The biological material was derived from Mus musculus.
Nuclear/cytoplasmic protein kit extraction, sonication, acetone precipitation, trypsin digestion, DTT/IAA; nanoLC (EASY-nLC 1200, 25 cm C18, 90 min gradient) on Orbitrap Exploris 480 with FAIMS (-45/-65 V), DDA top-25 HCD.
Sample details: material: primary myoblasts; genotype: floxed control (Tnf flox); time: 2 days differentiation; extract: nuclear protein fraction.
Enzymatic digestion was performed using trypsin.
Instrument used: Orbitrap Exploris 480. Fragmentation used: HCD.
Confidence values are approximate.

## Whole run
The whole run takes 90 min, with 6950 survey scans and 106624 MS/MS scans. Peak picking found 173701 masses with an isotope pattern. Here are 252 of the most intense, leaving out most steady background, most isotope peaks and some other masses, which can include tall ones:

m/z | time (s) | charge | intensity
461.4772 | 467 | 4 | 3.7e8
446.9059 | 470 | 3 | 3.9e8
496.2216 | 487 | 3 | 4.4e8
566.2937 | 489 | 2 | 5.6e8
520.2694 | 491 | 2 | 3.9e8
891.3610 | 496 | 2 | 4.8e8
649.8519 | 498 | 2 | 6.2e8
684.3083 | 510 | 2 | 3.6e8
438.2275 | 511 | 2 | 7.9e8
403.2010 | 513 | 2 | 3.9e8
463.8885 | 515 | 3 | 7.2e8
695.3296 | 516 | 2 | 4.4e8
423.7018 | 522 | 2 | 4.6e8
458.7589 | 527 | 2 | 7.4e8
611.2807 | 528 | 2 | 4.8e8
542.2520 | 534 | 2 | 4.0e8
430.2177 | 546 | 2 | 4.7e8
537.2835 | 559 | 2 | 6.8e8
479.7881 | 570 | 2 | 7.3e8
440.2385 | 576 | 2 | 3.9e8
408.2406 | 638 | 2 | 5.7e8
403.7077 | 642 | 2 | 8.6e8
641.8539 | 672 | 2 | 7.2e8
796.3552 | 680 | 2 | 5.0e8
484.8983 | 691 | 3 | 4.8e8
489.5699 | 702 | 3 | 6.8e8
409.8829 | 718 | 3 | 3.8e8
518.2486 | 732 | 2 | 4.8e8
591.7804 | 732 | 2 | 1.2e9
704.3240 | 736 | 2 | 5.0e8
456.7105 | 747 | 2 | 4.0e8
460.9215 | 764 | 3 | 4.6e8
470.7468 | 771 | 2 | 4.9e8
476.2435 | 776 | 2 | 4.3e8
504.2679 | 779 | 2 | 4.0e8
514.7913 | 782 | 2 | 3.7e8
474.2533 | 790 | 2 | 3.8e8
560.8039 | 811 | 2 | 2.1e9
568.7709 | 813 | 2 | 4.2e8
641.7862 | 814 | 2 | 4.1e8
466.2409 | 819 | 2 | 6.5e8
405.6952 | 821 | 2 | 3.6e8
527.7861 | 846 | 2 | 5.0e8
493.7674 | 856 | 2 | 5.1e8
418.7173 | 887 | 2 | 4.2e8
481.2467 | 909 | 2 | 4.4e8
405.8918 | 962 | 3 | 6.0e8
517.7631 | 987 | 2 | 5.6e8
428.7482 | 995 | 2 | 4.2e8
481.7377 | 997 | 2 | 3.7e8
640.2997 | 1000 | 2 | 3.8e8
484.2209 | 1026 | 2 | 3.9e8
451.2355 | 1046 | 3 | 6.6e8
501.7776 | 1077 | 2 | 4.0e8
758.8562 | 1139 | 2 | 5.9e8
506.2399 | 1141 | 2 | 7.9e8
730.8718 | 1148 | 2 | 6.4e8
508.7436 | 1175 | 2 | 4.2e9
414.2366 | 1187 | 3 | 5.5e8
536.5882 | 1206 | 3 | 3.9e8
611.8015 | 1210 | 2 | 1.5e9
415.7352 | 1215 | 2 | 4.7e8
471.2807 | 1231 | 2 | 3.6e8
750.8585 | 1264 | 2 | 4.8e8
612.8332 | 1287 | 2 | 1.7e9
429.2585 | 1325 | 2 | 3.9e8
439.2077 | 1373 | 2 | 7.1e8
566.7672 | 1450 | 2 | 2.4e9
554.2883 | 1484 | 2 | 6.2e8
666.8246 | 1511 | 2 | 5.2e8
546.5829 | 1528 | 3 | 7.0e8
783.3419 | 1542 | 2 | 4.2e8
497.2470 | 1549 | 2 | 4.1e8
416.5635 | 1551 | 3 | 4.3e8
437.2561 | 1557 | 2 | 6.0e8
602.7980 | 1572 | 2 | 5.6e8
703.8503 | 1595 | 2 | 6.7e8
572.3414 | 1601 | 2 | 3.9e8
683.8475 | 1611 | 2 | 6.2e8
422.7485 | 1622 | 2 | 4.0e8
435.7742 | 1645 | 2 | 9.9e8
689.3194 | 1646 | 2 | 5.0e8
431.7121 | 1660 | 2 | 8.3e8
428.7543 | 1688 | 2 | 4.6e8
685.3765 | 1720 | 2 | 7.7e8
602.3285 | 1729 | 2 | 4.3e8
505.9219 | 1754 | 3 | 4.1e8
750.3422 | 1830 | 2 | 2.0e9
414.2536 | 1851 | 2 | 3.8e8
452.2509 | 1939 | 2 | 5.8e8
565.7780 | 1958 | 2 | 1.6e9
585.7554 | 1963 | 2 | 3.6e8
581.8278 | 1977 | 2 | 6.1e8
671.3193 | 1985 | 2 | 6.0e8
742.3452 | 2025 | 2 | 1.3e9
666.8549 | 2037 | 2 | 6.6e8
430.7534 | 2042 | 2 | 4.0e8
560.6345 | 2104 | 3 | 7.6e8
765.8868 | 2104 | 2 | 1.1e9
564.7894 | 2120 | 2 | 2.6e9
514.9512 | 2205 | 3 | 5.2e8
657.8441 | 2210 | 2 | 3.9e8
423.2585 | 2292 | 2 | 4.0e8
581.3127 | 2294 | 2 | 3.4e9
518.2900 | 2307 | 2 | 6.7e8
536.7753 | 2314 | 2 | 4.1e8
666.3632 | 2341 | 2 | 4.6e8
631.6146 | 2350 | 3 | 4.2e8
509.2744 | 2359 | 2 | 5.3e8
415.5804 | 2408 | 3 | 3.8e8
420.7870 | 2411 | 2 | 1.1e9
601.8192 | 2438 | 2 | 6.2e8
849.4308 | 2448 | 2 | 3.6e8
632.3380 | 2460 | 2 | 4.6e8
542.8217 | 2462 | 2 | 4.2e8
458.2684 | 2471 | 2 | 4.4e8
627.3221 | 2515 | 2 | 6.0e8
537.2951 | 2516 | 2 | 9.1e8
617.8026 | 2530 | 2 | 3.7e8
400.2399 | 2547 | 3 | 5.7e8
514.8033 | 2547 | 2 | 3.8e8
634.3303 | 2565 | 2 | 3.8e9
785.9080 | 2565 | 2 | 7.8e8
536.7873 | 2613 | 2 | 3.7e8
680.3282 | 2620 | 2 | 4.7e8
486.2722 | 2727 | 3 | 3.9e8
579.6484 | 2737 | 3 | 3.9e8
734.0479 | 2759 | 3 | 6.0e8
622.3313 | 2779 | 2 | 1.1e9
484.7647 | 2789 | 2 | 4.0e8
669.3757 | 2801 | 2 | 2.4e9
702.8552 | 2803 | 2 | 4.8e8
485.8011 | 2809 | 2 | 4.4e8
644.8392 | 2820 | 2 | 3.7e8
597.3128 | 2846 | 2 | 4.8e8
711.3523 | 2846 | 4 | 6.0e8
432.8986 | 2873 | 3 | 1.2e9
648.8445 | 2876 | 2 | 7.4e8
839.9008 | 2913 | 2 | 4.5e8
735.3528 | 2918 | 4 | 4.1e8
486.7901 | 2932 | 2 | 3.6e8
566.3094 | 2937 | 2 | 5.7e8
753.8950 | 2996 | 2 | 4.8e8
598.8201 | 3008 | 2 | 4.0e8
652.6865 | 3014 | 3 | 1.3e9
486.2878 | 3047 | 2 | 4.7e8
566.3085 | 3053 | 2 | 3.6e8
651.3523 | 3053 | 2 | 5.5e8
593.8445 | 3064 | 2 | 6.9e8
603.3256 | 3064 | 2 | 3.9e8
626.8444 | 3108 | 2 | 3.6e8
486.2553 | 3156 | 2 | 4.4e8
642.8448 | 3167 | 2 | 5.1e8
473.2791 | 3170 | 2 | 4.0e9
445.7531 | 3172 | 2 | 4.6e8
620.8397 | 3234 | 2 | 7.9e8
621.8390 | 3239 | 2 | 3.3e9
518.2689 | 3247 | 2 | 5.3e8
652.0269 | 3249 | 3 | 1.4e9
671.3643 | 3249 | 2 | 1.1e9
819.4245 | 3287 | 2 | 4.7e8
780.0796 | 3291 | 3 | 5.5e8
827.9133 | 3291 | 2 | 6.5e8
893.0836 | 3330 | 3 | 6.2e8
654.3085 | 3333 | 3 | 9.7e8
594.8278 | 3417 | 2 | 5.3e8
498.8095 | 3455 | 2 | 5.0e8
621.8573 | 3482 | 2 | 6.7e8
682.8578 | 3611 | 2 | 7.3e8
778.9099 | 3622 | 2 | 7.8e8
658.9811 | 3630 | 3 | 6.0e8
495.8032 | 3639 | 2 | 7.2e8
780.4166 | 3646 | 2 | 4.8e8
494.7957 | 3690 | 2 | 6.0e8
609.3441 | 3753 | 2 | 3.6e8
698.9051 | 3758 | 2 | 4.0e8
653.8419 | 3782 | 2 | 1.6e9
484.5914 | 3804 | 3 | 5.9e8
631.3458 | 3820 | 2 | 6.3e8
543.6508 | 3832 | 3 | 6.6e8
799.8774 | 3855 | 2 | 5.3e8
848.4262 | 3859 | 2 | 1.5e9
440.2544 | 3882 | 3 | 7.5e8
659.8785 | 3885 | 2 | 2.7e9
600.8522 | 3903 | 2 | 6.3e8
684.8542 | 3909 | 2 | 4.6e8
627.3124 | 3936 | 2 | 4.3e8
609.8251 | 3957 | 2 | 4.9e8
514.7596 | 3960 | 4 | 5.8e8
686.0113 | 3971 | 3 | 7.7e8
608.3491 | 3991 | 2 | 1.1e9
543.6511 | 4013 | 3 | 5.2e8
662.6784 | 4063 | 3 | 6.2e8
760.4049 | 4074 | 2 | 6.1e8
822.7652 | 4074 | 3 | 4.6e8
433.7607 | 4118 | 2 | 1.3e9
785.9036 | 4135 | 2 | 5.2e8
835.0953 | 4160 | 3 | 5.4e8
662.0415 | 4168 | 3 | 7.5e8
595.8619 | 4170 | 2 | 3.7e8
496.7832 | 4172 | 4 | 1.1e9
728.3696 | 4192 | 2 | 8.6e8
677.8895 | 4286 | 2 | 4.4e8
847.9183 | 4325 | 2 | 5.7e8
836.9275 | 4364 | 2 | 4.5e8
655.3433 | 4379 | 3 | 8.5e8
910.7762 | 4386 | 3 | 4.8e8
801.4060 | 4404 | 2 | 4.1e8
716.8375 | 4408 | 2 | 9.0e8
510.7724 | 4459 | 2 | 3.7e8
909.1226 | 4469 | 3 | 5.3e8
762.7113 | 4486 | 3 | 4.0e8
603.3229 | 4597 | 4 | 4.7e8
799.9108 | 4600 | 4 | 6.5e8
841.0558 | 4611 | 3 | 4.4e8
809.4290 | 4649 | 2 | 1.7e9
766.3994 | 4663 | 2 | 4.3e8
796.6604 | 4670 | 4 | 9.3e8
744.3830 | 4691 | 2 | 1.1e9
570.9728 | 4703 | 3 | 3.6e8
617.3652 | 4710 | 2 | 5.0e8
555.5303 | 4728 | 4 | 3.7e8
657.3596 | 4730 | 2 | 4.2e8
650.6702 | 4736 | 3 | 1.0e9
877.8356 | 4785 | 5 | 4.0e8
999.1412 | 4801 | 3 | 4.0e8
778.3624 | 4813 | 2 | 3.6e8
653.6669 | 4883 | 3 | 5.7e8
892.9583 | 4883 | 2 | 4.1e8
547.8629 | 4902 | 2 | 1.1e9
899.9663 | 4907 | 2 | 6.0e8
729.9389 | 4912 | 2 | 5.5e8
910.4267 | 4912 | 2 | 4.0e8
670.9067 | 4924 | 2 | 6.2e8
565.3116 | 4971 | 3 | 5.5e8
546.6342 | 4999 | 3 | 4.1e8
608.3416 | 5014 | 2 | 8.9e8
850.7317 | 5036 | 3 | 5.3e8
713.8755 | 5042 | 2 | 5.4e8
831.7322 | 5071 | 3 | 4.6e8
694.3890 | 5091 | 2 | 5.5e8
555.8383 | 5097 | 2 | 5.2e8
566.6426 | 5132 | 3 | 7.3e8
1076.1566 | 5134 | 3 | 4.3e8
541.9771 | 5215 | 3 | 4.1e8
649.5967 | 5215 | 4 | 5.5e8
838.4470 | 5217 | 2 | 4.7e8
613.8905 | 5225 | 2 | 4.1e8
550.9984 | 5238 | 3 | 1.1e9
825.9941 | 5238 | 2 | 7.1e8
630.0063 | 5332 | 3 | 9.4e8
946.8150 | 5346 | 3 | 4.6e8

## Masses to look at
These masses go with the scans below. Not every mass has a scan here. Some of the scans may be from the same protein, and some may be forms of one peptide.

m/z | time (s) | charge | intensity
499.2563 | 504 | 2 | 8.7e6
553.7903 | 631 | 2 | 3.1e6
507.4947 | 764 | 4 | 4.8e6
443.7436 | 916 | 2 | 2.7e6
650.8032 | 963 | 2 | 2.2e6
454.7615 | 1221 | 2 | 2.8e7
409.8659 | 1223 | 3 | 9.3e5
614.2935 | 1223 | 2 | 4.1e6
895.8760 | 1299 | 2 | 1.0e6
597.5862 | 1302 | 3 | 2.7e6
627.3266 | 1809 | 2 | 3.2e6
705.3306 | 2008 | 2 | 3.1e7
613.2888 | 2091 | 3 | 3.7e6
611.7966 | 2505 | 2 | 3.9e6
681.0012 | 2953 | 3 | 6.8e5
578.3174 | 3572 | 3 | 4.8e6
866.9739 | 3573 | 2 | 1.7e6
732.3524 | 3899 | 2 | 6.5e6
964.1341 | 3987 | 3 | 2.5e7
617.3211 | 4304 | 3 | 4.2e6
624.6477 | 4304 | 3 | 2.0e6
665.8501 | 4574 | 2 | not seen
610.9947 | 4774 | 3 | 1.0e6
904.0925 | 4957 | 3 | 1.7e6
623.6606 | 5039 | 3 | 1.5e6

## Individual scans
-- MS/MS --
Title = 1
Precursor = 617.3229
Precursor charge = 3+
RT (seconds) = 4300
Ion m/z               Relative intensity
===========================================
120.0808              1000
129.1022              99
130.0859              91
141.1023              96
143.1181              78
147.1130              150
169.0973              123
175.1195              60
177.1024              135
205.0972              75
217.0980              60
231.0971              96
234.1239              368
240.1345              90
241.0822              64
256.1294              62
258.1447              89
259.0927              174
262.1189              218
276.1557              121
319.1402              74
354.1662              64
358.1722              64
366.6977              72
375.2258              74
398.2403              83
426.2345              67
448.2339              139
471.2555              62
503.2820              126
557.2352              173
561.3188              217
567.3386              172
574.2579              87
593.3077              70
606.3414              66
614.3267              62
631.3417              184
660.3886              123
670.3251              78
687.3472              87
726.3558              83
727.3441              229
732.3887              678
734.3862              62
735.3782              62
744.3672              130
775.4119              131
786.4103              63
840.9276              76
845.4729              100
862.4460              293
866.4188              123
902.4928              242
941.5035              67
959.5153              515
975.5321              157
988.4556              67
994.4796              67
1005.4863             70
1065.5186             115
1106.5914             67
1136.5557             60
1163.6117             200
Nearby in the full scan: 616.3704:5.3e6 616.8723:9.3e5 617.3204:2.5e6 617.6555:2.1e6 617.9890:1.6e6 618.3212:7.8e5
Peak assignments:
mz,ion
147.1130,y1+ +K
276.1557,y2+ +E
375.2258,y3+ +V
503.2820,y4+ +Q
631.3417,y5+ +Q
732.3887,y6+ +T
366.6977,y6++
845.4729,y7+ +L
902.4928,y8+ +G
959.5153,y9+ +G
1106.5914,y10+ +F
1163.6117,y11+ +G
262.1189,b2+ +NF
319.1402,b3+ +G
574.2579,b6+ +PTG
687.3472,b7+ +I
744.3672,b8+ +G
1005.4863,b11+ +FGG
129.1022,y1-H2O+
130.0859,y1-NH3+
258.1447,y2-H2O+
941.5035,y9-H2O+
471.2555,y9-H2O++
786.4103,y16-NH3++
557.2352,b6-NH3+
670.3251,b7-NH3+
726.3558,b8-H2O+
727.3441,b8-NH3+
988.4556,b11-NH3+
234.1239,a2+
177.1024,int FG-CO
205.0972,int FG
256.1294,int GPT
358.1722,int TQQ
426.2345,int PTGIG
120.0808,Imm-F
Interpretation: NFGPTGIGFGGLTQQVEK, probability 0.99

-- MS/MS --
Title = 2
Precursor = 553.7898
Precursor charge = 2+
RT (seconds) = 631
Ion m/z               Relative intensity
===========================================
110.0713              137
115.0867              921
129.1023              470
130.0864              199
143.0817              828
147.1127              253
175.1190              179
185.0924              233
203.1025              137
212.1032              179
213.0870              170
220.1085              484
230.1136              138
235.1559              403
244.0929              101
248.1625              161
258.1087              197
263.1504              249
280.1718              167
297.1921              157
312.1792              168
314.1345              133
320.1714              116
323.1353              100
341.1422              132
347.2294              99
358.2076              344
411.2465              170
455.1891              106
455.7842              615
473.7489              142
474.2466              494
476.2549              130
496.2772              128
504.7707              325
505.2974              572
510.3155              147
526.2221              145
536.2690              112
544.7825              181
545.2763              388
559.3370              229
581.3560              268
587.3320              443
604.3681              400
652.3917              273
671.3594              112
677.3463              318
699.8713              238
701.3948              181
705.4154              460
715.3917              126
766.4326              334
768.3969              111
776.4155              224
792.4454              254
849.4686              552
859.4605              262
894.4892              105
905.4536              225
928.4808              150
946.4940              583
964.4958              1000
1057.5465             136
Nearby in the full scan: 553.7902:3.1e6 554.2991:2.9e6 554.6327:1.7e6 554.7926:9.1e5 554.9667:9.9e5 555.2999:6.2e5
Peak assignments:
mz,ion
147.1127,y1+ +K
248.1625,y2+ +T
347.2294,y3+ +V
505.2974,y5+ +GT
604.3681,y6+ +V
705.4154,y7+ +T
792.4454,y8+ +S
849.4686,y9+ +G
964.4958,y10+ +D
143.0817,b2+ +AA
258.1087,b3+ +D
129.1023,y1-H2O+
130.0864,y1-NH3+
946.4940,y10-H2O+
473.7489,y10-H2O++
115.0867,a2+
230.1136,a3+
544.7825,precursor-H2O++
545.2763,precursor-NH3++
244.0929,int ADG
Interpretation: AADGSTVGTVTK, probability 0.99

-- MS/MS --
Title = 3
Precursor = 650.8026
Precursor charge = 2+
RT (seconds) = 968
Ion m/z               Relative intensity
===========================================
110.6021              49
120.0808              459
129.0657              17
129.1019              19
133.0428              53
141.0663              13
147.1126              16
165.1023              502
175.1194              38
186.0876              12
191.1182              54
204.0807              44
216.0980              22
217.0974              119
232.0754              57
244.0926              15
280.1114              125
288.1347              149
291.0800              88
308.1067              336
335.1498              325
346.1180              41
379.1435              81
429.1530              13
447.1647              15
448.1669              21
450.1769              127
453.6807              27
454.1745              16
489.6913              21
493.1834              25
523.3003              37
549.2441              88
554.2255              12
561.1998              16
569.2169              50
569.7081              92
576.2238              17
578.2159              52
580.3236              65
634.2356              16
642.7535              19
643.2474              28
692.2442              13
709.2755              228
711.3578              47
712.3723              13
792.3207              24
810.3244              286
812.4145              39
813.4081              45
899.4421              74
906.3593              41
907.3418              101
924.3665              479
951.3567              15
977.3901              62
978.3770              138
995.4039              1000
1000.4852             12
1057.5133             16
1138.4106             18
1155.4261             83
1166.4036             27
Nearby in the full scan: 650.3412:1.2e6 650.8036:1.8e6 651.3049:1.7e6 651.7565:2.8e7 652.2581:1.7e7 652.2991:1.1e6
Peak assignments:
mz,ion
175.1194,y1+ +R
523.3003,y5+
580.3236,y6+ +G
711.3578,y7+ +M
812.4145,y8+ +T
899.4421,y9+ +S
1000.4852,y10+ +T
1057.5133,y11+ +G
129.0657,b2+ +GA
244.0926,b3+ +D
216.0980,a3+
Interpretation: GADGTSTMGPPGPR, probability 0.90
Likely interfering peptide: FC[+57.0215]ANTC[+57.0215]VDC[+57.0215]R (2+, m/z 651.76): b2+ 308.1067, y2+ 335.1498, b3+ 379.1435, y3+ 450.1769, y4+ 549.2441, y5+ 709.2755, y6+ 810.3244, y7+ 924.3665, y8+ 995.4039

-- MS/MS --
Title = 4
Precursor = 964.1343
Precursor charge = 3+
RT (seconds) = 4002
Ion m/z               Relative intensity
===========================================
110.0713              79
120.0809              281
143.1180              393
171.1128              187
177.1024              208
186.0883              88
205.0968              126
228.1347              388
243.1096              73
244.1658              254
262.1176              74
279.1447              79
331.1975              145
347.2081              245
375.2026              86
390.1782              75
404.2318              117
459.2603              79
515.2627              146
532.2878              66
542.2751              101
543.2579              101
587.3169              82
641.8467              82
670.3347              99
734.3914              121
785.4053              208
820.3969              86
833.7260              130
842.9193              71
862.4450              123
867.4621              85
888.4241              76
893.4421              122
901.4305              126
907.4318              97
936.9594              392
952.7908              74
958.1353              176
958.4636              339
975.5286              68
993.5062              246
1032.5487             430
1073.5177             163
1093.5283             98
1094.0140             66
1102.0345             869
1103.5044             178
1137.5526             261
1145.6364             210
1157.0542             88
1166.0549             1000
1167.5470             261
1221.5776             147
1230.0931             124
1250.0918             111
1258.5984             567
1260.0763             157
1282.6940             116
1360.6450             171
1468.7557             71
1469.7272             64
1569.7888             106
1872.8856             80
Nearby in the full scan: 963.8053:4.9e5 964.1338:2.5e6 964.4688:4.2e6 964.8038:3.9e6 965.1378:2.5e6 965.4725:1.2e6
Peak assignments:
mz,ion
244.1658,y2+ +PK
331.1975,y3+ +S
459.2603,y4+ +Q
587.3169,y5+ +Q
734.3914,y6+ +F
862.4450,y7+ +Q
975.5286,y8+ +L
1032.5487,y9+ +G
1145.6364,y10+ +L
1282.6940,y11+ +H
641.8467,y11++
1468.7557,y13+ +GE
1569.7888,y14+ +T
785.4053,y14++
842.9193,y15++ +D
893.4421,y16++ +T
936.9594,y17++ +S
993.5062,y18++ +L
1073.5177,y19++ +C[+57.0215]
1102.0345,y20++ +G
1137.5526,y21++ +A
1166.0549,y22++ +G
1230.0931,y23++ +Q
1258.5984,y24++ +G
888.4241,y25+++ +F
1360.6450,y26++ +G
907.4318,y26+++
171.1128,b2+ +GI
228.1347,b3+ +G
375.2026,b4+ +F
1093.5283,y20-NH3++
1157.0542,y22-H2O++
1221.5776,y23-NH3++
1250.0918,y24-NH3++
542.2751,b6-H2O+
543.2579,b6-NH3+
670.3347,b8-H2O+
143.1180,a2+
347.2081,a4+
958.1353,precursor-H2O+++
958.4636,precursor-NH3+++
177.1024,int GF-CO
186.0883,int GQ
205.0968,int GF
243.1096,int GQG
262.1176,int GFG
390.1782,int GFGQ
110.0713,Imm-H
120.0809,Imm-F
Interpretation: GIGFGQGAGC[+57.0215]LSTDTGEHLGLQFQQSPK, probability 0.99

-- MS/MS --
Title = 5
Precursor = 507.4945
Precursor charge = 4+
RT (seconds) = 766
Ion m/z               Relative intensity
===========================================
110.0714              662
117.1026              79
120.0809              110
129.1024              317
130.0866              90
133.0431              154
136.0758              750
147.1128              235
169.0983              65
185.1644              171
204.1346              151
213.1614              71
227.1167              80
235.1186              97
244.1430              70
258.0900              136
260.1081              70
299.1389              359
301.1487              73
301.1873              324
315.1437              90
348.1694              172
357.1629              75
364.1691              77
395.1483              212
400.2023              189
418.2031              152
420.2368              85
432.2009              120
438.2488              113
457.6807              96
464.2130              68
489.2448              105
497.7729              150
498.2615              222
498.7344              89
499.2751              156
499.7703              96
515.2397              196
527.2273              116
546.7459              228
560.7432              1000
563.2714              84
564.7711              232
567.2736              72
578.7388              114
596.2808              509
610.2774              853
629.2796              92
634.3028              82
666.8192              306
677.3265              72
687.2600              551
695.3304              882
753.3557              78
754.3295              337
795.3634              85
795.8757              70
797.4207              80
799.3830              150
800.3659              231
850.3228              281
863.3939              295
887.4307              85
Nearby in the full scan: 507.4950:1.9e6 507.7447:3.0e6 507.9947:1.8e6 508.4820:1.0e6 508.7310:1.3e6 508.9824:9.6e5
Peak assignments:
mz,ion
147.1128,y1+ +K
204.1346,y2+ +G
301.1873,y3+ +P
438.2488,y4+ +H
695.3304,y6+ +PC[+57.0215]
348.1694,y6++
244.1430,b2+ +SR
629.2796,b6+
315.1437,b6++
863.3939,b8+ +PH
432.2009,b8++
560.7432,b10++ +PC[+57.0215]
610.2774,b11++ +V
666.8192,b12++ +L
795.3634,b14++ +PC[+57.0215]
129.1024,y1-H2O+
130.0866,y1-NH3+
420.2368,y4-H2O+
227.1167,b2-NH3+
169.0983,int PA
185.1644,int VL-CO
213.1614,int VL
235.1186,int PH
258.0900,int C[+57.0215]P
260.1081,int C[+57.0215]V
395.1483,int C[+57.0215]PH
110.0714,Imm-H
133.0431,Imm-C(cam)
Interpretation: SRPAGC[+57.0215]PHPC[+57.0215]VLPC[+57.0215]HPGK, probability 0.99

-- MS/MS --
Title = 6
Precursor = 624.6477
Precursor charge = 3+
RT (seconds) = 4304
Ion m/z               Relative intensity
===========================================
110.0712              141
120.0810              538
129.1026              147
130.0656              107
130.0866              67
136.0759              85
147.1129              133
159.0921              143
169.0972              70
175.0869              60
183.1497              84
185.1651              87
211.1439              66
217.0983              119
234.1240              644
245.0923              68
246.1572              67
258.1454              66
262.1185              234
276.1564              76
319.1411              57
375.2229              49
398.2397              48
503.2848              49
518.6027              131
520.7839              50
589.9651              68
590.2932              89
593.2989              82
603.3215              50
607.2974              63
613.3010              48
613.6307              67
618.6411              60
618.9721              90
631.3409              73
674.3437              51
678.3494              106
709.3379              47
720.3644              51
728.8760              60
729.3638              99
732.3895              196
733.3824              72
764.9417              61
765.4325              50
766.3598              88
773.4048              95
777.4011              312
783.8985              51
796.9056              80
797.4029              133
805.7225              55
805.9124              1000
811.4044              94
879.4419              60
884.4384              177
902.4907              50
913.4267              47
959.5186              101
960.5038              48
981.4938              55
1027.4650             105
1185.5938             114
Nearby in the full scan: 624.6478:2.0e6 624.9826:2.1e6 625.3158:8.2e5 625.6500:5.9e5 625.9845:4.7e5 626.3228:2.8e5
Peak assignments: none
Interpretation: no peptide assigned

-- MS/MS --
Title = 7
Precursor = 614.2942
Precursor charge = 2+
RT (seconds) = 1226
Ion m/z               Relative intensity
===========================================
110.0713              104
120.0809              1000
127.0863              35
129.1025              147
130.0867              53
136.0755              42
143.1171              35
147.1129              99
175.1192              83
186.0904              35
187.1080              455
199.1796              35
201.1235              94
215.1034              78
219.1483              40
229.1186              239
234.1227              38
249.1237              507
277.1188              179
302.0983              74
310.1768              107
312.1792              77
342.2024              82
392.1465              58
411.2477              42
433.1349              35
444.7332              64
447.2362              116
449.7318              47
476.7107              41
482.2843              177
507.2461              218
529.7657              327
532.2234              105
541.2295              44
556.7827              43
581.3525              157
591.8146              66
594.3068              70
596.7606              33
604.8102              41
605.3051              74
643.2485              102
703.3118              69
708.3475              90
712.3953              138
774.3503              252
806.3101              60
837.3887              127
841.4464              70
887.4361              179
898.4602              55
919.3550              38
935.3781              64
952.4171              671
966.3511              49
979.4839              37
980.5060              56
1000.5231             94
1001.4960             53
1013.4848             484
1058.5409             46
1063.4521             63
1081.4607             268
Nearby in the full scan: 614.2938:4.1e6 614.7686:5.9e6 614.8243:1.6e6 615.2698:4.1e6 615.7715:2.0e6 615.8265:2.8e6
Peak assignments:
mz,ion
175.1192,y1+ +R
312.1792,y2+ +H
411.2477,y3+ +V
482.2843,y4+ +A
581.3525,y5+ +V
712.3953,y6+ +M
841.4464,y7+ +E
898.4602,y8+ +G
449.7318,y8++
1013.4848,y9+ +N[+0.9840]
507.2461,y9++
556.7827,y10++ +V
215.1034,b2+ +DV
187.1080,a2+
302.0983,int N[+0.9840]GE
110.0713,Imm-H
Interpretation: DVN[+0.9840]GEMVAVHR, probability 0.99

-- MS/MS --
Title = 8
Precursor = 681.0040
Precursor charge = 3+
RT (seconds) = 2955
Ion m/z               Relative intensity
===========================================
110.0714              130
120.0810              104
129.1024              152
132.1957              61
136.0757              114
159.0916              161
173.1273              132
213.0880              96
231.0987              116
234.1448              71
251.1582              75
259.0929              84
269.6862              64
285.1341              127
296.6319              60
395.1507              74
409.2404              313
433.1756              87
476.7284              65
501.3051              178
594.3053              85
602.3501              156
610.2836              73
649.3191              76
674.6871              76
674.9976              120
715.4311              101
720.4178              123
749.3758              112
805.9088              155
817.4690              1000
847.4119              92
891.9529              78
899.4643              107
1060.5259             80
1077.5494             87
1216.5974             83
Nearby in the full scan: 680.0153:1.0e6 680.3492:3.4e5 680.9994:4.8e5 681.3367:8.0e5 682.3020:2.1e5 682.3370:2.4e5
Peak assignments:
mz,ion
234.1448,y2+ +SK
501.3051,y5+ +PAV
251.1582,y5++
602.3501,y6+ +T
715.4311,y7+ +L
1216.5974,y11+
749.3758,y14++ +GSH
805.9088,y15++ +L
891.9529,y17++ +AT
259.0929,b2+ +EE
129.1024,y1-H2O+
231.0987,a2+
674.9976,precursor-H2O+++
110.0714,Imm-H
159.0916,Imm-W
Interpretation: EEATLGSHGEEWLTPAVSK, probability 0.90

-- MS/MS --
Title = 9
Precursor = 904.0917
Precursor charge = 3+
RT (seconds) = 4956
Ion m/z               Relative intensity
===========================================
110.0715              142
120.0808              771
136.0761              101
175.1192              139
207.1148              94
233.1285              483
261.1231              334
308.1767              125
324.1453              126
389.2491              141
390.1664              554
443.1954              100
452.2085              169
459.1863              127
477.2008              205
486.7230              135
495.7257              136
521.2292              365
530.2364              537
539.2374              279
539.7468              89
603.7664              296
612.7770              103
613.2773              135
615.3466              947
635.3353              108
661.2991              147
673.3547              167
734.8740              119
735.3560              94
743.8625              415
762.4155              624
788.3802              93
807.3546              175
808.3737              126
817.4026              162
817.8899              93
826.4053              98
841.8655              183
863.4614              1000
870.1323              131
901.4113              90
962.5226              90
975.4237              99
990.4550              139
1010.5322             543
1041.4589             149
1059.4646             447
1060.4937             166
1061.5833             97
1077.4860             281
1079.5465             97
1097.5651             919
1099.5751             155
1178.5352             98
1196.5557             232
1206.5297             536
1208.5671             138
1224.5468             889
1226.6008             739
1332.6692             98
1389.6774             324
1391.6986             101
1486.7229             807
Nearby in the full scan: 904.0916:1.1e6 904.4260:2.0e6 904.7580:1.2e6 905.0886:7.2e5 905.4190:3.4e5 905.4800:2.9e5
Peak assignments:
mz,ion
175.1192,y1+ +R
389.2491,y3+ +LT
615.3466,y5+ +PE
308.1767,y5++
762.4155,y6+ +F
863.4614,y7+ +T
1010.5322,y8+ +F
1097.5651,y9+ +S
1226.6008,y10+ +E
1389.6774,y11+ +Y
1486.7229,y12+ +P
743.8625,y12++
817.4026,y13++ +F
324.1453,b2+ +HW
673.3547,b5+ +HLV
788.3802,b6+ +D
452.2085,b7++ +D
990.4550,b8+ +S
495.7257,b8++
1077.4860,b9+ +S
539.2374,b9++
1224.5468,b10+ +F
612.7770,b10++
661.2991,b11++ +P
807.3546,b13++ +YE
1079.5465,y9-H2O+
735.3560,y12-NH3++
443.1954,b3-H2O+
486.7230,b8-H2O++
1059.4646,b9-H2O+
530.2364,b9-H2O++
1206.5297,b10-H2O+
603.7664,b10-H2O++
841.8655,b14-H2O++
1196.5557,a10+
233.1285,int PY-CO
261.1231,int PY
390.1664,int PYE
477.2008,int PYES
110.0715,Imm-H
120.0808,Imm-F
136.0761,Imm-Y
613.2773,b10++ M+1
Interpretation: HWHLVDDSSFPYESFTFPELTR, probability 0.99

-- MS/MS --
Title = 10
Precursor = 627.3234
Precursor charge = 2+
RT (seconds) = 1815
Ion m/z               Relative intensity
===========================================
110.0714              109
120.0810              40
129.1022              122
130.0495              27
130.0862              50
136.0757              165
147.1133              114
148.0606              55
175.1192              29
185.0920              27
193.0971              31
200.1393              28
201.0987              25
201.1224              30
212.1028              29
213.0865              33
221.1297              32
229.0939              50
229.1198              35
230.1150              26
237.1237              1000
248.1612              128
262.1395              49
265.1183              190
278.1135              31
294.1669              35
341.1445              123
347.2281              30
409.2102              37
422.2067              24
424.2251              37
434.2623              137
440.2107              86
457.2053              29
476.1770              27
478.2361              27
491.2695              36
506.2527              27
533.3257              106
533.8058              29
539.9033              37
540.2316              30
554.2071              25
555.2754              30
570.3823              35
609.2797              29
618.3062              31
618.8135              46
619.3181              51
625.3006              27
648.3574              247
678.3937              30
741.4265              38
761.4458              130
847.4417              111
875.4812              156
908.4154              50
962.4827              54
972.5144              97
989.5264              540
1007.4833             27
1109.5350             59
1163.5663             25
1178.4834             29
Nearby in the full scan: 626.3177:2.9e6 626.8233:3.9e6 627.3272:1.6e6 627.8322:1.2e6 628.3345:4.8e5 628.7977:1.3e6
Peak assignments:
mz,ion
147.1133,y1+ +K
248.1612,y2+ +T
347.2281,y3+ +V
434.2623,y4+ +S
533.3257,y5+ +V
648.3574,y6+ +D
761.4458,y7+ +L
875.4812,y8+ +N
989.5264,y9+ +N
265.1183,b2+ +TY
129.1022,y1-H2O+
130.0862,y1-NH3+
972.5144,y9-NH3+
476.1770,b4-NH3+
237.1237,a2+
618.8135,precursor-NH3++
201.0987,int NN-CO
201.1224,int VT
229.0939,int NN
229.1198,int LD
278.1135,int YN
457.2053,int NNLD
136.0757,Imm-Y
619.3181,precursor-NH3++ M+1
Interpretation: TYNNLDVSVTK, probability 0.99

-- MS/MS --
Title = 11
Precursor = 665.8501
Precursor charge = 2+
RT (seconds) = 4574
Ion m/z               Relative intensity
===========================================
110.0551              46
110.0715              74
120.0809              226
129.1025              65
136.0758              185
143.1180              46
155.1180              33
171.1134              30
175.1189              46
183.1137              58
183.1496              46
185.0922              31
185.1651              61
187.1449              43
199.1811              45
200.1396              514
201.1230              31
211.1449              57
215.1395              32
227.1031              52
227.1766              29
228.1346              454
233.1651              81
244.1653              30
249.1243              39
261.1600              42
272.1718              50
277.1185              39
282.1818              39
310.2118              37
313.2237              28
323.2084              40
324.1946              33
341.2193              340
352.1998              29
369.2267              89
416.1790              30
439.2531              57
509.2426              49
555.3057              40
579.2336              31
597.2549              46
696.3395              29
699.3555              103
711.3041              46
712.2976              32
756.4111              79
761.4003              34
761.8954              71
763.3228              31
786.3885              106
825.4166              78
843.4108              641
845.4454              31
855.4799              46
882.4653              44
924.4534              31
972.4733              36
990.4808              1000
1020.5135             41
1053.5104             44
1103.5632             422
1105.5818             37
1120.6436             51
Peak assignments:
mz,ion
272.1718,y2+ +RP
369.2267,y3+ +P
555.3057,y4+ +W
699.3555,y6+ +GS
786.3885,y7+ +S
843.4108,y8+ +G
990.4808,y9+ +F
1103.5632,y10+ +L
228.1346,b2+ +NL
341.2193,b3+ +L
352.1998,y3-NH3+
972.4733,y9-H2O+
323.2084,b3-H2O+
324.1946,b3-NH3+
200.1396,a2+
313.2237,a3+
199.1811,int LL-CO
227.1766,int LL
233.1651,int LF-CO
261.1600,int LF
120.0809,Imm-F
Interpretation: NLLFGSGSWPRP, probability 0.99

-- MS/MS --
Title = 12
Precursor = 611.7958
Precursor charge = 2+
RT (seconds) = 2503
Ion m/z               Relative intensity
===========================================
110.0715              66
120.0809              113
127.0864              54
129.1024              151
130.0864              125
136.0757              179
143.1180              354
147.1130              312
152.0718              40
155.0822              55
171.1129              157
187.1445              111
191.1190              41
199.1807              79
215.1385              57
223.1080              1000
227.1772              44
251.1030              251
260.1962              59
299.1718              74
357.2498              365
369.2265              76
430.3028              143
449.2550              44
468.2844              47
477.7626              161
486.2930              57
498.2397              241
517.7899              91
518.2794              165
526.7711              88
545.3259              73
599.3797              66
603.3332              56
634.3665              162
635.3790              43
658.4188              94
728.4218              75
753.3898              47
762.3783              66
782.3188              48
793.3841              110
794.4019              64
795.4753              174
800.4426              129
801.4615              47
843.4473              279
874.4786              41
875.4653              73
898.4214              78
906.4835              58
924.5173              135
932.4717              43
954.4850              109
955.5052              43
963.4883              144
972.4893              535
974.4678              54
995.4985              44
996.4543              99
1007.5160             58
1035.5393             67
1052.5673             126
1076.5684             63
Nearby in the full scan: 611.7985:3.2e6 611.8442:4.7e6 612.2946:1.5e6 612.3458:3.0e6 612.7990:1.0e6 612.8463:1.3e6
Peak assignments:
mz,ion
147.1130,y1+ +K
260.1962,y2+ +L
357.2498,y3+ +P
486.2930,y4+ +E
599.3797,y5+ +L
728.4218,y6+ +E
843.4473,y7+ +D
972.4893,y8+ +E
251.1030,b2+ +SY
129.1024,y1-H2O+
130.0864,y1-NH3+
468.2844,y4-H2O+
954.4850,y8-H2O+
223.1080,a2+
136.0757,Imm-Y
Interpretation: SYEDELEPLK, probability 0.99

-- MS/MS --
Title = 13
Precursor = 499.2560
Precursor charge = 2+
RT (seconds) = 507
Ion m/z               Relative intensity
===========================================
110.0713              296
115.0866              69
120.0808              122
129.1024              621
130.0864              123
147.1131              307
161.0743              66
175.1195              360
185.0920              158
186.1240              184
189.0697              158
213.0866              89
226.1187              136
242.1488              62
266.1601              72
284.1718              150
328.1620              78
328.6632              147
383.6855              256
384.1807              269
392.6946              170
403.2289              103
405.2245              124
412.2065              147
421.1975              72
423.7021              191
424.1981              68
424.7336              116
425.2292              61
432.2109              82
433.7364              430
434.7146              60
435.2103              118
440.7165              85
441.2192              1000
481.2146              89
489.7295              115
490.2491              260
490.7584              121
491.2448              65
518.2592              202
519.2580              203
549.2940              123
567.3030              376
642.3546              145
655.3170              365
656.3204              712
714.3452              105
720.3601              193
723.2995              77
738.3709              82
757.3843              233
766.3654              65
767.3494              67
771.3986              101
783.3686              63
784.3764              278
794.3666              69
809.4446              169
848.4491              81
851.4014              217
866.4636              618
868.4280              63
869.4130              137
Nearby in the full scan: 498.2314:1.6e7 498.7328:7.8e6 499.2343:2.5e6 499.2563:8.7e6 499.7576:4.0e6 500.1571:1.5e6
Peak assignments:
mz,ion
147.1131,y1+ +K
284.1718,y2+ +H
567.3030,y4+ +PW
809.4446,y7+ +GGK
405.2245,y7++
866.4636,y8+ +G
433.7364,y8++
189.0697,b2+ +MG
714.3452,b7+
851.4014,b8+ +H
129.1024,y1-H2O+
130.0864,y1-NH3+
266.1601,y2-H2O+
549.2940,y4-H2O+
161.0743,a2+
490.2491,precursor-H2O++
421.1975,int PWH
110.0713,Imm-H
Interpretation: MGGGKPWHK, probability 0.99

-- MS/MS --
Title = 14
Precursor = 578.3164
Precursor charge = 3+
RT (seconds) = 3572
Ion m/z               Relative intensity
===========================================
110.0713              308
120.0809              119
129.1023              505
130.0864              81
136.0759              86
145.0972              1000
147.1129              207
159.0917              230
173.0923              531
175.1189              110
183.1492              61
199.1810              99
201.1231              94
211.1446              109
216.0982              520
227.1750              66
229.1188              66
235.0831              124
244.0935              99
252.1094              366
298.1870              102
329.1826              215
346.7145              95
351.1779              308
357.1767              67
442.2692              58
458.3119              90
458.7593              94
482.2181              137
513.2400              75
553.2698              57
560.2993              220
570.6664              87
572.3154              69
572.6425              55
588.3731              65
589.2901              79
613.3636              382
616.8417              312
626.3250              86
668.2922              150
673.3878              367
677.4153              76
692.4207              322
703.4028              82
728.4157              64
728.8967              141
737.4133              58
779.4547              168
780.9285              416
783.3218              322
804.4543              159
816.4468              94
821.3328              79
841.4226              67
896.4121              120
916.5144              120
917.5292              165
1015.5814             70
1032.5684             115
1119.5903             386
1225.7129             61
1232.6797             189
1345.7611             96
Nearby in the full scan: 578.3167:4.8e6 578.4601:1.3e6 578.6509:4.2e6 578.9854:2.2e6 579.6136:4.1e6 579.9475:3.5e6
Peak assignments:
mz,ion
147.1129,y1+ +K
588.3731,y5+
703.4028,y6+ +D
804.4543,y7+ +T
917.5292,y8+ +L
1032.5684,y9+ +D
1119.5903,y10+ +S
560.2993,y10++
1232.6797,y11+ +L
616.8417,y11++
1345.7611,y12+ +L
673.3878,y12++
737.4133,y13++ +Q
780.9285,y14++ +S
816.4468,y15++ +A
173.0923,b2+ +TA
129.1023,y1-H2O+
130.0864,y1-NH3+
442.2692,y4-H2O+
728.4157,y13-H2O++
728.8967,y13-NH3++
145.0972,a2+
572.3154,precursor-H2O+++
572.6425,precursor-NH3+++
199.1810,int LL-CO
201.1231,int LS
216.0982,int SQ
227.1750,int LL
229.1188,int DL
329.1826,int SQL
Interpretation: TASQLLSDLTDKEALK, probability 0.99

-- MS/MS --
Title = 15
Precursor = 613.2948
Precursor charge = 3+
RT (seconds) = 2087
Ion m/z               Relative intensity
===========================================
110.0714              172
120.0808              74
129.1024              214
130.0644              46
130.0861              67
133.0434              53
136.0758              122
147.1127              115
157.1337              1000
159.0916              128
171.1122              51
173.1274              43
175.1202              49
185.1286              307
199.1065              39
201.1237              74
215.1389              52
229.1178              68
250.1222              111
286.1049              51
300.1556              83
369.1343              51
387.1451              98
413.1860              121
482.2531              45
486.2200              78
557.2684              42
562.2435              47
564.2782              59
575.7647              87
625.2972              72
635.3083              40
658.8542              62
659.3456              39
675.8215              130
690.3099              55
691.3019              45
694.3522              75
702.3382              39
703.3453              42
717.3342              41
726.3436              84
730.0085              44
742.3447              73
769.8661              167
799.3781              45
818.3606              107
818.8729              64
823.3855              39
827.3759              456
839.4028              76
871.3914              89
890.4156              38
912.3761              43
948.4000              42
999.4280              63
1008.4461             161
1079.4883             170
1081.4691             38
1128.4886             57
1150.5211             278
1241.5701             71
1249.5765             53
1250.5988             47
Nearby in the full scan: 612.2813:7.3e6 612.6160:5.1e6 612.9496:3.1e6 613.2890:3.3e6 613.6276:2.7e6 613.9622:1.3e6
Peak assignments:
mz,ion
147.1127,y1+ +K
250.1222,y2+ +C
413.1860,y3+ +Y
742.3447,y6+ +SEI
871.3914,y7+ +E
1008.4461,y8+ +H
1079.4883,y9+ +A
1150.5211,y10+ +A
575.7647,y10++
625.2972,y11++ +V
675.8215,y12++ +T
726.3436,y13++ +T
769.8661,y14++ +S
827.3759,y15++ +D
185.1286,b2+ +AL
300.1556,b3+ +D
129.1024,y1-H2O+
130.0861,y1-NH3+
717.3342,y13-H2O++
157.1337,a2+
171.1122,int VA
173.1274,int TV-CO
201.1237,int TV
229.1178,int LD
110.0714,Imm-H
136.0758,Imm-Y
Interpretation: ALDSTTVAAHESEIYCK, probability 0.99

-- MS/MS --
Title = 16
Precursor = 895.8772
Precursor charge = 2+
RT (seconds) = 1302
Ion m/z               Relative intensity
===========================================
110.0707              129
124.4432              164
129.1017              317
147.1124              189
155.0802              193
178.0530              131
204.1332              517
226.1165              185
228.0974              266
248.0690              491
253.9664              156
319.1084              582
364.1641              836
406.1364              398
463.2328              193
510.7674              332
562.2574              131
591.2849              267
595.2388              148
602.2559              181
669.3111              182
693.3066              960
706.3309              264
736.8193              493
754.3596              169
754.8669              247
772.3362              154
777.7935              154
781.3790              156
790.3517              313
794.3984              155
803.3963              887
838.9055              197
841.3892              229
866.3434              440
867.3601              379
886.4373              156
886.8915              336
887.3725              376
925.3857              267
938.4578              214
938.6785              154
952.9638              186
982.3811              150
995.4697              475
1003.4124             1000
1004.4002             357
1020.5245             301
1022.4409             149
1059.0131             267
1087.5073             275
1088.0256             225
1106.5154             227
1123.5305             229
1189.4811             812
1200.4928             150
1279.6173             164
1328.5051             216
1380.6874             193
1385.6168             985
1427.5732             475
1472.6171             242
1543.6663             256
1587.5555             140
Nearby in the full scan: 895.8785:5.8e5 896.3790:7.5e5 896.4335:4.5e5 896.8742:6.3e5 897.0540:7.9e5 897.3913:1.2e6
Peak assignments:
mz,ion
147.1124,y1+ +K
204.1332,y2+ +G
364.1641,y3+ +C[+57.0215]
463.2328,y4+ +V
591.2849,y5+ +Q
706.3309,y6+ +D
866.3434,y7+ +C[+57.0215]
1003.4124,y8+ +H
1189.4811,y9+ +W
595.2388,y9++
1385.6168,y11+ +PV
693.3066,y11++
1472.6171,y12+ +S
736.8193,y12++
1543.6663,y13+ +A
772.3362,y13++
248.0690,b2+ +SC[+57.0215]
319.1084,b3+ +A
406.1364,b4+ +S
602.2559,b6+ +PV
925.3857,b8+ +WH
1328.5051,b11+ +C[+57.0215]DQ
1427.5732,b12+ +V
129.1017,y1-H2O+
887.3725,precursor-NH3++
110.0707,Imm-H
Interpretation: SC[+57.0215]ASPVWHC[+57.0215]DQVC[+57.0215]GK, probability 0.99

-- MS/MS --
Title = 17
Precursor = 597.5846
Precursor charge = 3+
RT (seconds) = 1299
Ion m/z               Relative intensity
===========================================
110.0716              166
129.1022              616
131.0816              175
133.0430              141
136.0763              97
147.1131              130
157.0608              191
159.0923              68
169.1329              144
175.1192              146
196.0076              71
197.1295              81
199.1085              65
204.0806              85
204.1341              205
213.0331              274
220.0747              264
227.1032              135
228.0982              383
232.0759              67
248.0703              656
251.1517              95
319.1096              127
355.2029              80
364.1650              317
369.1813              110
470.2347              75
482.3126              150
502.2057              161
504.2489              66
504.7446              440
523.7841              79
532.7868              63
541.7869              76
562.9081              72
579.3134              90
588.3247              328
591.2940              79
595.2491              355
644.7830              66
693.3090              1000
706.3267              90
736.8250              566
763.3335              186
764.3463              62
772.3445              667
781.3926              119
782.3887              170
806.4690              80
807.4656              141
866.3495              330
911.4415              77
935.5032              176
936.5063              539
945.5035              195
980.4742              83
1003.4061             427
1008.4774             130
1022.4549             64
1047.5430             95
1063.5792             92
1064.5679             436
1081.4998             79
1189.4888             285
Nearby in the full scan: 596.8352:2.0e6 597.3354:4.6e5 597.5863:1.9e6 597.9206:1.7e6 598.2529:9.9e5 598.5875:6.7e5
Same neutral mass as scan 16, at another charge and at about the same time. The peaks in common include scan 16's y6+, y7+, y8+, y9+, y9++, y11++, y12++ and y13++.
Peak assignments:
mz,ion
147.1131,y1+ +K
204.1341,y2+ +G
364.1650,y3+ +C[+57.0215]
591.2940,y5+ +QV
706.3267,y6+ +D
866.3495,y7+ +C[+57.0215]
1003.4061,y8+ +H
502.2057,y8++
1189.4888,y9+ +W
595.2491,y9++
644.7830,y10++ +V
693.3090,y11++ +P
736.8250,y12++ +S
772.3445,y13++ +A
248.0703,b2+ +SC[+57.0215]
319.1096,b3+ +A
129.1022,y1-H2O+
763.3335,y13-H2O++
220.0747,a2+
169.1329,int PV-CO
197.1295,int PV
204.0806,int C[+57.0215]A-CO
232.0759,int C[+57.0215]A
110.0716,Imm-H
133.0430,Imm-C(cam)
159.0923,Imm-W
Interpretation: SC[+57.0215]ASPVWHC[+57.0215]DQVC[+57.0215]GK, probability 0.99

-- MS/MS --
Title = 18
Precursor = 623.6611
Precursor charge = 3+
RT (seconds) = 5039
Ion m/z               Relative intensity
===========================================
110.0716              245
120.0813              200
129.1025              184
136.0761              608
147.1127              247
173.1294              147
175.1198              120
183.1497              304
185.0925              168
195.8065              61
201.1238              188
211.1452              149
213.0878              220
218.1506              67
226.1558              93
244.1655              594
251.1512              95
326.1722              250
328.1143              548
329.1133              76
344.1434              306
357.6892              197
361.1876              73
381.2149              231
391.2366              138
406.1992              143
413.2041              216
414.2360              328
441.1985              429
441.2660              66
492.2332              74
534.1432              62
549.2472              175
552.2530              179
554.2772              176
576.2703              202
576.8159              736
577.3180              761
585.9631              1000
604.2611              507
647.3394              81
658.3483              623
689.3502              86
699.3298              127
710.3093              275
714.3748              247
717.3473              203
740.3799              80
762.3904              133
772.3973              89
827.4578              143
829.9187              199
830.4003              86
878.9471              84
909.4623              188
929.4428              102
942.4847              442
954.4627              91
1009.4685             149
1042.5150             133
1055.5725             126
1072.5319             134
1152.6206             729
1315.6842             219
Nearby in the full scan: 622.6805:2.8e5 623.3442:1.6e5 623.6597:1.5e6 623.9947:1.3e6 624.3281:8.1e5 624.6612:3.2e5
Peak assignments:
mz,ion
147.1127,y1+ +K
244.1655,y2+ +P
391.2366,y3+ +F
577.3180,y4+ +W
714.3748,y5+ +H
357.6892,y5++
827.4578,y6+ +L
414.2360,y6++
942.4847,y7+ +D
1055.5725,y8+ +I
1152.6206,y9+ +P
576.8159,y9++
1315.6842,y10+ +Y
658.3483,y10++
772.3973,y12++ +DI
829.9187,y13++ +D
585.9631,y14+++ +P
211.1452,b2+ +LP
326.1722,b3+ +D
441.1985,b4+ +D
554.2772,b5+ +I
717.3473,b6+ +Y
1042.5150,b9+ +PID
129.1025,y1-H2O+
226.1558,y2-H2O+
699.3298,b6-H2O+
909.4623,b8-H2O+
183.1497,a2+
413.2041,a4+
689.3502,a6+
185.0925,int PD-CO
213.0878,int PD
251.1512,int LH
328.1143,int PDD
344.1434,int DDI
604.2611,int PDDIY
762.3904,int PIDLHW
110.0716,Imm-H
120.0813,Imm-F
136.0761,Imm-Y
Interpretation: LPDDIYPIDLHWFPK, probability 0.98

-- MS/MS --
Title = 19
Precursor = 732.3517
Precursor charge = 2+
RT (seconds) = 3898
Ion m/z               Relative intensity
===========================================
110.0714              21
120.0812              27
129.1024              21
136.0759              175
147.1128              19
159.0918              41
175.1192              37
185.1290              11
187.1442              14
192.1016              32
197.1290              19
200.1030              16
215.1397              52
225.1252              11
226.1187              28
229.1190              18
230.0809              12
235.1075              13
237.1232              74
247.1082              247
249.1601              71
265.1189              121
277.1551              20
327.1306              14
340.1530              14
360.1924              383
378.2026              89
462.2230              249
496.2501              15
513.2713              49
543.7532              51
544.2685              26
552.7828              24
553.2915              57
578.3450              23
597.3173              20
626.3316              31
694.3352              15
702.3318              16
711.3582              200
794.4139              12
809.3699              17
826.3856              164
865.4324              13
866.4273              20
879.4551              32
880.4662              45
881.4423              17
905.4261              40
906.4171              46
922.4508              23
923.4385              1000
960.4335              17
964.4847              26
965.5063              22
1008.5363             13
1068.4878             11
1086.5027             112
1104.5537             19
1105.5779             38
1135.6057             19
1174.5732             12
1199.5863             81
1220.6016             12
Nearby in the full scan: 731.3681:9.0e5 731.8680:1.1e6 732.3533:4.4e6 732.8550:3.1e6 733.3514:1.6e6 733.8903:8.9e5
Peak assignments:
mz,ion
175.1192,y1+ +R
597.3173,y4+ +FQF
711.3582,y5+ +N
826.3856,y6+ +N[+0.9840]
923.4385,y7+ +P
462.2230,y7++
1086.5027,y8+ +Y
543.7532,y8++
1199.5863,y9+ +L
265.1189,b2+ +YT
378.2026,b3+ +L
694.3352,y5-NH3+
906.4171,y7-NH3+
247.1082,b2-H2O+
360.1924,b3-H2O+
237.1232,a2+
187.1442,int TL-CO
197.1290,int TL-H2O
215.1397,int TL
249.1601,int LY-CO
277.1551,int LY
327.1306,int PN[+0.9840]N
120.0812,Imm-F
136.0759,Imm-Y
Interpretation: YTLYPN[+0.9840]NFQFR, probability 0.99

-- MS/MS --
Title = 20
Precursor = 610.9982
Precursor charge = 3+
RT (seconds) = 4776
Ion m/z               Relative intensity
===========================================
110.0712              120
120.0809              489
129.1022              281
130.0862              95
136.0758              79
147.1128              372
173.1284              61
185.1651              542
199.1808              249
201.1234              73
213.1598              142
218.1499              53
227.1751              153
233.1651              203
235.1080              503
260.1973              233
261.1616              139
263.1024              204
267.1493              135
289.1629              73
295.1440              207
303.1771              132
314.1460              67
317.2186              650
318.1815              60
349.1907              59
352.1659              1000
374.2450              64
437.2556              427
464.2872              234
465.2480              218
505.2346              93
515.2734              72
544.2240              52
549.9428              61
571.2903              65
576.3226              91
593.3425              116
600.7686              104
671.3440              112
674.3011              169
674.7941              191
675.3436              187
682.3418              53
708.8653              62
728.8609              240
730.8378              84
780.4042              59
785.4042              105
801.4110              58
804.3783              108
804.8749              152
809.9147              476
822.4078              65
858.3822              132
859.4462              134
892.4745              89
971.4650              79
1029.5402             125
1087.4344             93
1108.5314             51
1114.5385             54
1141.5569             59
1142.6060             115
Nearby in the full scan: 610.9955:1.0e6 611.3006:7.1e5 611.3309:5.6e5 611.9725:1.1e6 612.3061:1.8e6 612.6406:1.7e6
Peak assignments:
mz,ion
147.1128,y1+ +K
260.1973,y2+ +I
892.4745,y8+
1029.5402,y9+ +H
515.2734,y9++
1142.6060,y10+ +L
809.9147,y14++
859.4462,y15++ +V
213.1598,b2+ +LV
129.1022,y1-H2O+
130.0862,y1-NH3+
708.8653,y12-NH3++
801.4110,y14-NH3++
671.3440,b6-H2O+
785.4042,b7-NH3+
1108.5314,b10-NH3+
185.1651,a2+
314.1460,int GQQ
110.0712,Imm-H
120.0809,Imm-F
136.0758,Imm-Y
Interpretation: LVGQQYLHDALGEFIK, probability 0.90

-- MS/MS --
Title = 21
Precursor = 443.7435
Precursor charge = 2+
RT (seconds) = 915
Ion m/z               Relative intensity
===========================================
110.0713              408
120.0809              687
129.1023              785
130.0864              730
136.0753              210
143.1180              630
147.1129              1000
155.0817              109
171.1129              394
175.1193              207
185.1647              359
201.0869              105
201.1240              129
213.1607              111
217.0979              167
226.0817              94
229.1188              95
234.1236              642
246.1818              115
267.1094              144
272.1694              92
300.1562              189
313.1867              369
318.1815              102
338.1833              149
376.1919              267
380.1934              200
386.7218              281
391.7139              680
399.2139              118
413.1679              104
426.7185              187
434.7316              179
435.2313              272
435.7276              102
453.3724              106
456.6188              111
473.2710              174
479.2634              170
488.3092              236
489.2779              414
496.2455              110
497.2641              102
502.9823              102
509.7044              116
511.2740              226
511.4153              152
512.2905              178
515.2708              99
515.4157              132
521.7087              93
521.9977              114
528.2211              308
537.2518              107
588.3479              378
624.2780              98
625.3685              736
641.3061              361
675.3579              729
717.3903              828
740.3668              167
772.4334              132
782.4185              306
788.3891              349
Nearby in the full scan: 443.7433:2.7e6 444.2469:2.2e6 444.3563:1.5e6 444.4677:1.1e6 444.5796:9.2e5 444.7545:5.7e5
Peak assignments:
mz,ion
147.1129,y1+ +K
246.1818,y2+ +V
488.3092,y4+ +EL
625.3685,y5+ +H
313.1867,y5++
772.4334,y6+ +F
386.7218,y6++
528.2211,b4+
641.3061,b5+ +L
740.3668,b6+ +V
129.1023,y1-H2O+
130.0864,y1-NH3+
624.2780,b5-NH3+
234.1236,a2+
435.2313,precursor-NH3++
380.1934,int HEL
479.2634,int HELV
110.0713,Imm-H
120.0809,Imm-F
Interpretation: NFHELVK, probability 0.99
Likely interfering peptide: AVEVISNR (2+, m/z 444.25): b2+ 171.1129, y1+ 175.1193, b3+ 300.1562, y3+ 376.1919, y4+ 489.2779, y5+ 588.3479, y6+ 717.3903

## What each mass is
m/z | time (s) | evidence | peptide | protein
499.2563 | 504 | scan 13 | MGGGKPWHK | Csrp3
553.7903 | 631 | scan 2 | AADGSTVGTVTK | Smtn
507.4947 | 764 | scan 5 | SRPAGC[+57.0215]PHPC[+57.0215]VLPC[+57.0215]HPGK | Nfxl1
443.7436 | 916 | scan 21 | NFHELVK | Rad50
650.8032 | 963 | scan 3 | GADGTSTMGPPGPR | Col15a1
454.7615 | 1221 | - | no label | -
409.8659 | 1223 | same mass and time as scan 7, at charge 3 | DVN[+0.9840]GEMVAVHR | Rad50
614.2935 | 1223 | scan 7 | DVN[+0.9840]GEMVAVHR | Rad50
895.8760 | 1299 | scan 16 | SC[+57.0215]ASPVWHC[+57.0215]DQVC[+57.0215]GK | Nfxl1
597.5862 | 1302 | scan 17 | SC[+57.0215]ASPVWHC[+57.0215]DQVC[+57.0215]GK | Nfxl1
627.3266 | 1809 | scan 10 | TYNNLDVSVTK | Prkag1
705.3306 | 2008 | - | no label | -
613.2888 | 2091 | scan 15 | ALDSTTVAAHESEIYCK | Csrp3
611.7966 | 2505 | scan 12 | SYEDELEPLK | Rad50
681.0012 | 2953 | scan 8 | EEATLGSHGEEWLTPAVSK | Col15a1
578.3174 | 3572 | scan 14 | TASQLLSDLTDKEALK | Rad50
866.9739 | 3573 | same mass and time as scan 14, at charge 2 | TASQLLSDLTDKEALK | Rad50
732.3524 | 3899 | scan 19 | YTLYPN[+0.9840]NFQFR | Hexa
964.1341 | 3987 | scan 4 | GIGFGQGAGC[+57.0215]LSTDTGEHLGLQFQQSPK | Csrp3
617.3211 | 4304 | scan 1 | NFGPTGIGFGGLTQQVEK | Csrp3
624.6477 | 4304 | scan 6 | no label | -
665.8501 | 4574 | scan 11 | NLLFGSGSWPRP | Hexa
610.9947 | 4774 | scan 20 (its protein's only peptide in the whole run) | LVGQQYLHDALGEFIK | Rasal2 (rests on one peptide)
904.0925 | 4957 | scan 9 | HWHLVDDSSFPYESFTFPELTR | Hexa
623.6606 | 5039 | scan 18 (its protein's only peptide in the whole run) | LPDDIYPIDLHWFPK | Ift80 (rests on one peptide)

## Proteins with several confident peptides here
- Scans 1, 4, 13 and 15: 4 peptides of Cysteine and glycine-rich protein 3 (Csrp3, P50462). These scans cover residues 43-59, 70-97, 134-142 and 175-192 of its 194 residues.
- Scans 3 and 8: 2 peptides of Collagen alpha-1(XV) chain (Col15a1, O35206). These scans cover residues 437-455 and 764-777 of its 1367 residues.
- Scans 5, 16 and 17: 2 peptides of Nuclear transcription factor, X-box binding-like 1 (Nfxl1, E9Q8I7). These scans cover residues 360-374 and 715-732 of its 918 residues.
- Scans 7, 12, 14 and 21: 4 peptides of DNA repair protein RAD50 (Rad50, P70388). These scans cover residues 88-98, 243-252, 395-401 and 410-425 of its 1312 residues.
- Scans 9, 11 and 19: 3 peptides of Beta-hexosaminidase subunit alpha (Hexa, P29416). These scans cover residues 37-47, 70-81 and 202-223 of its 528 residues.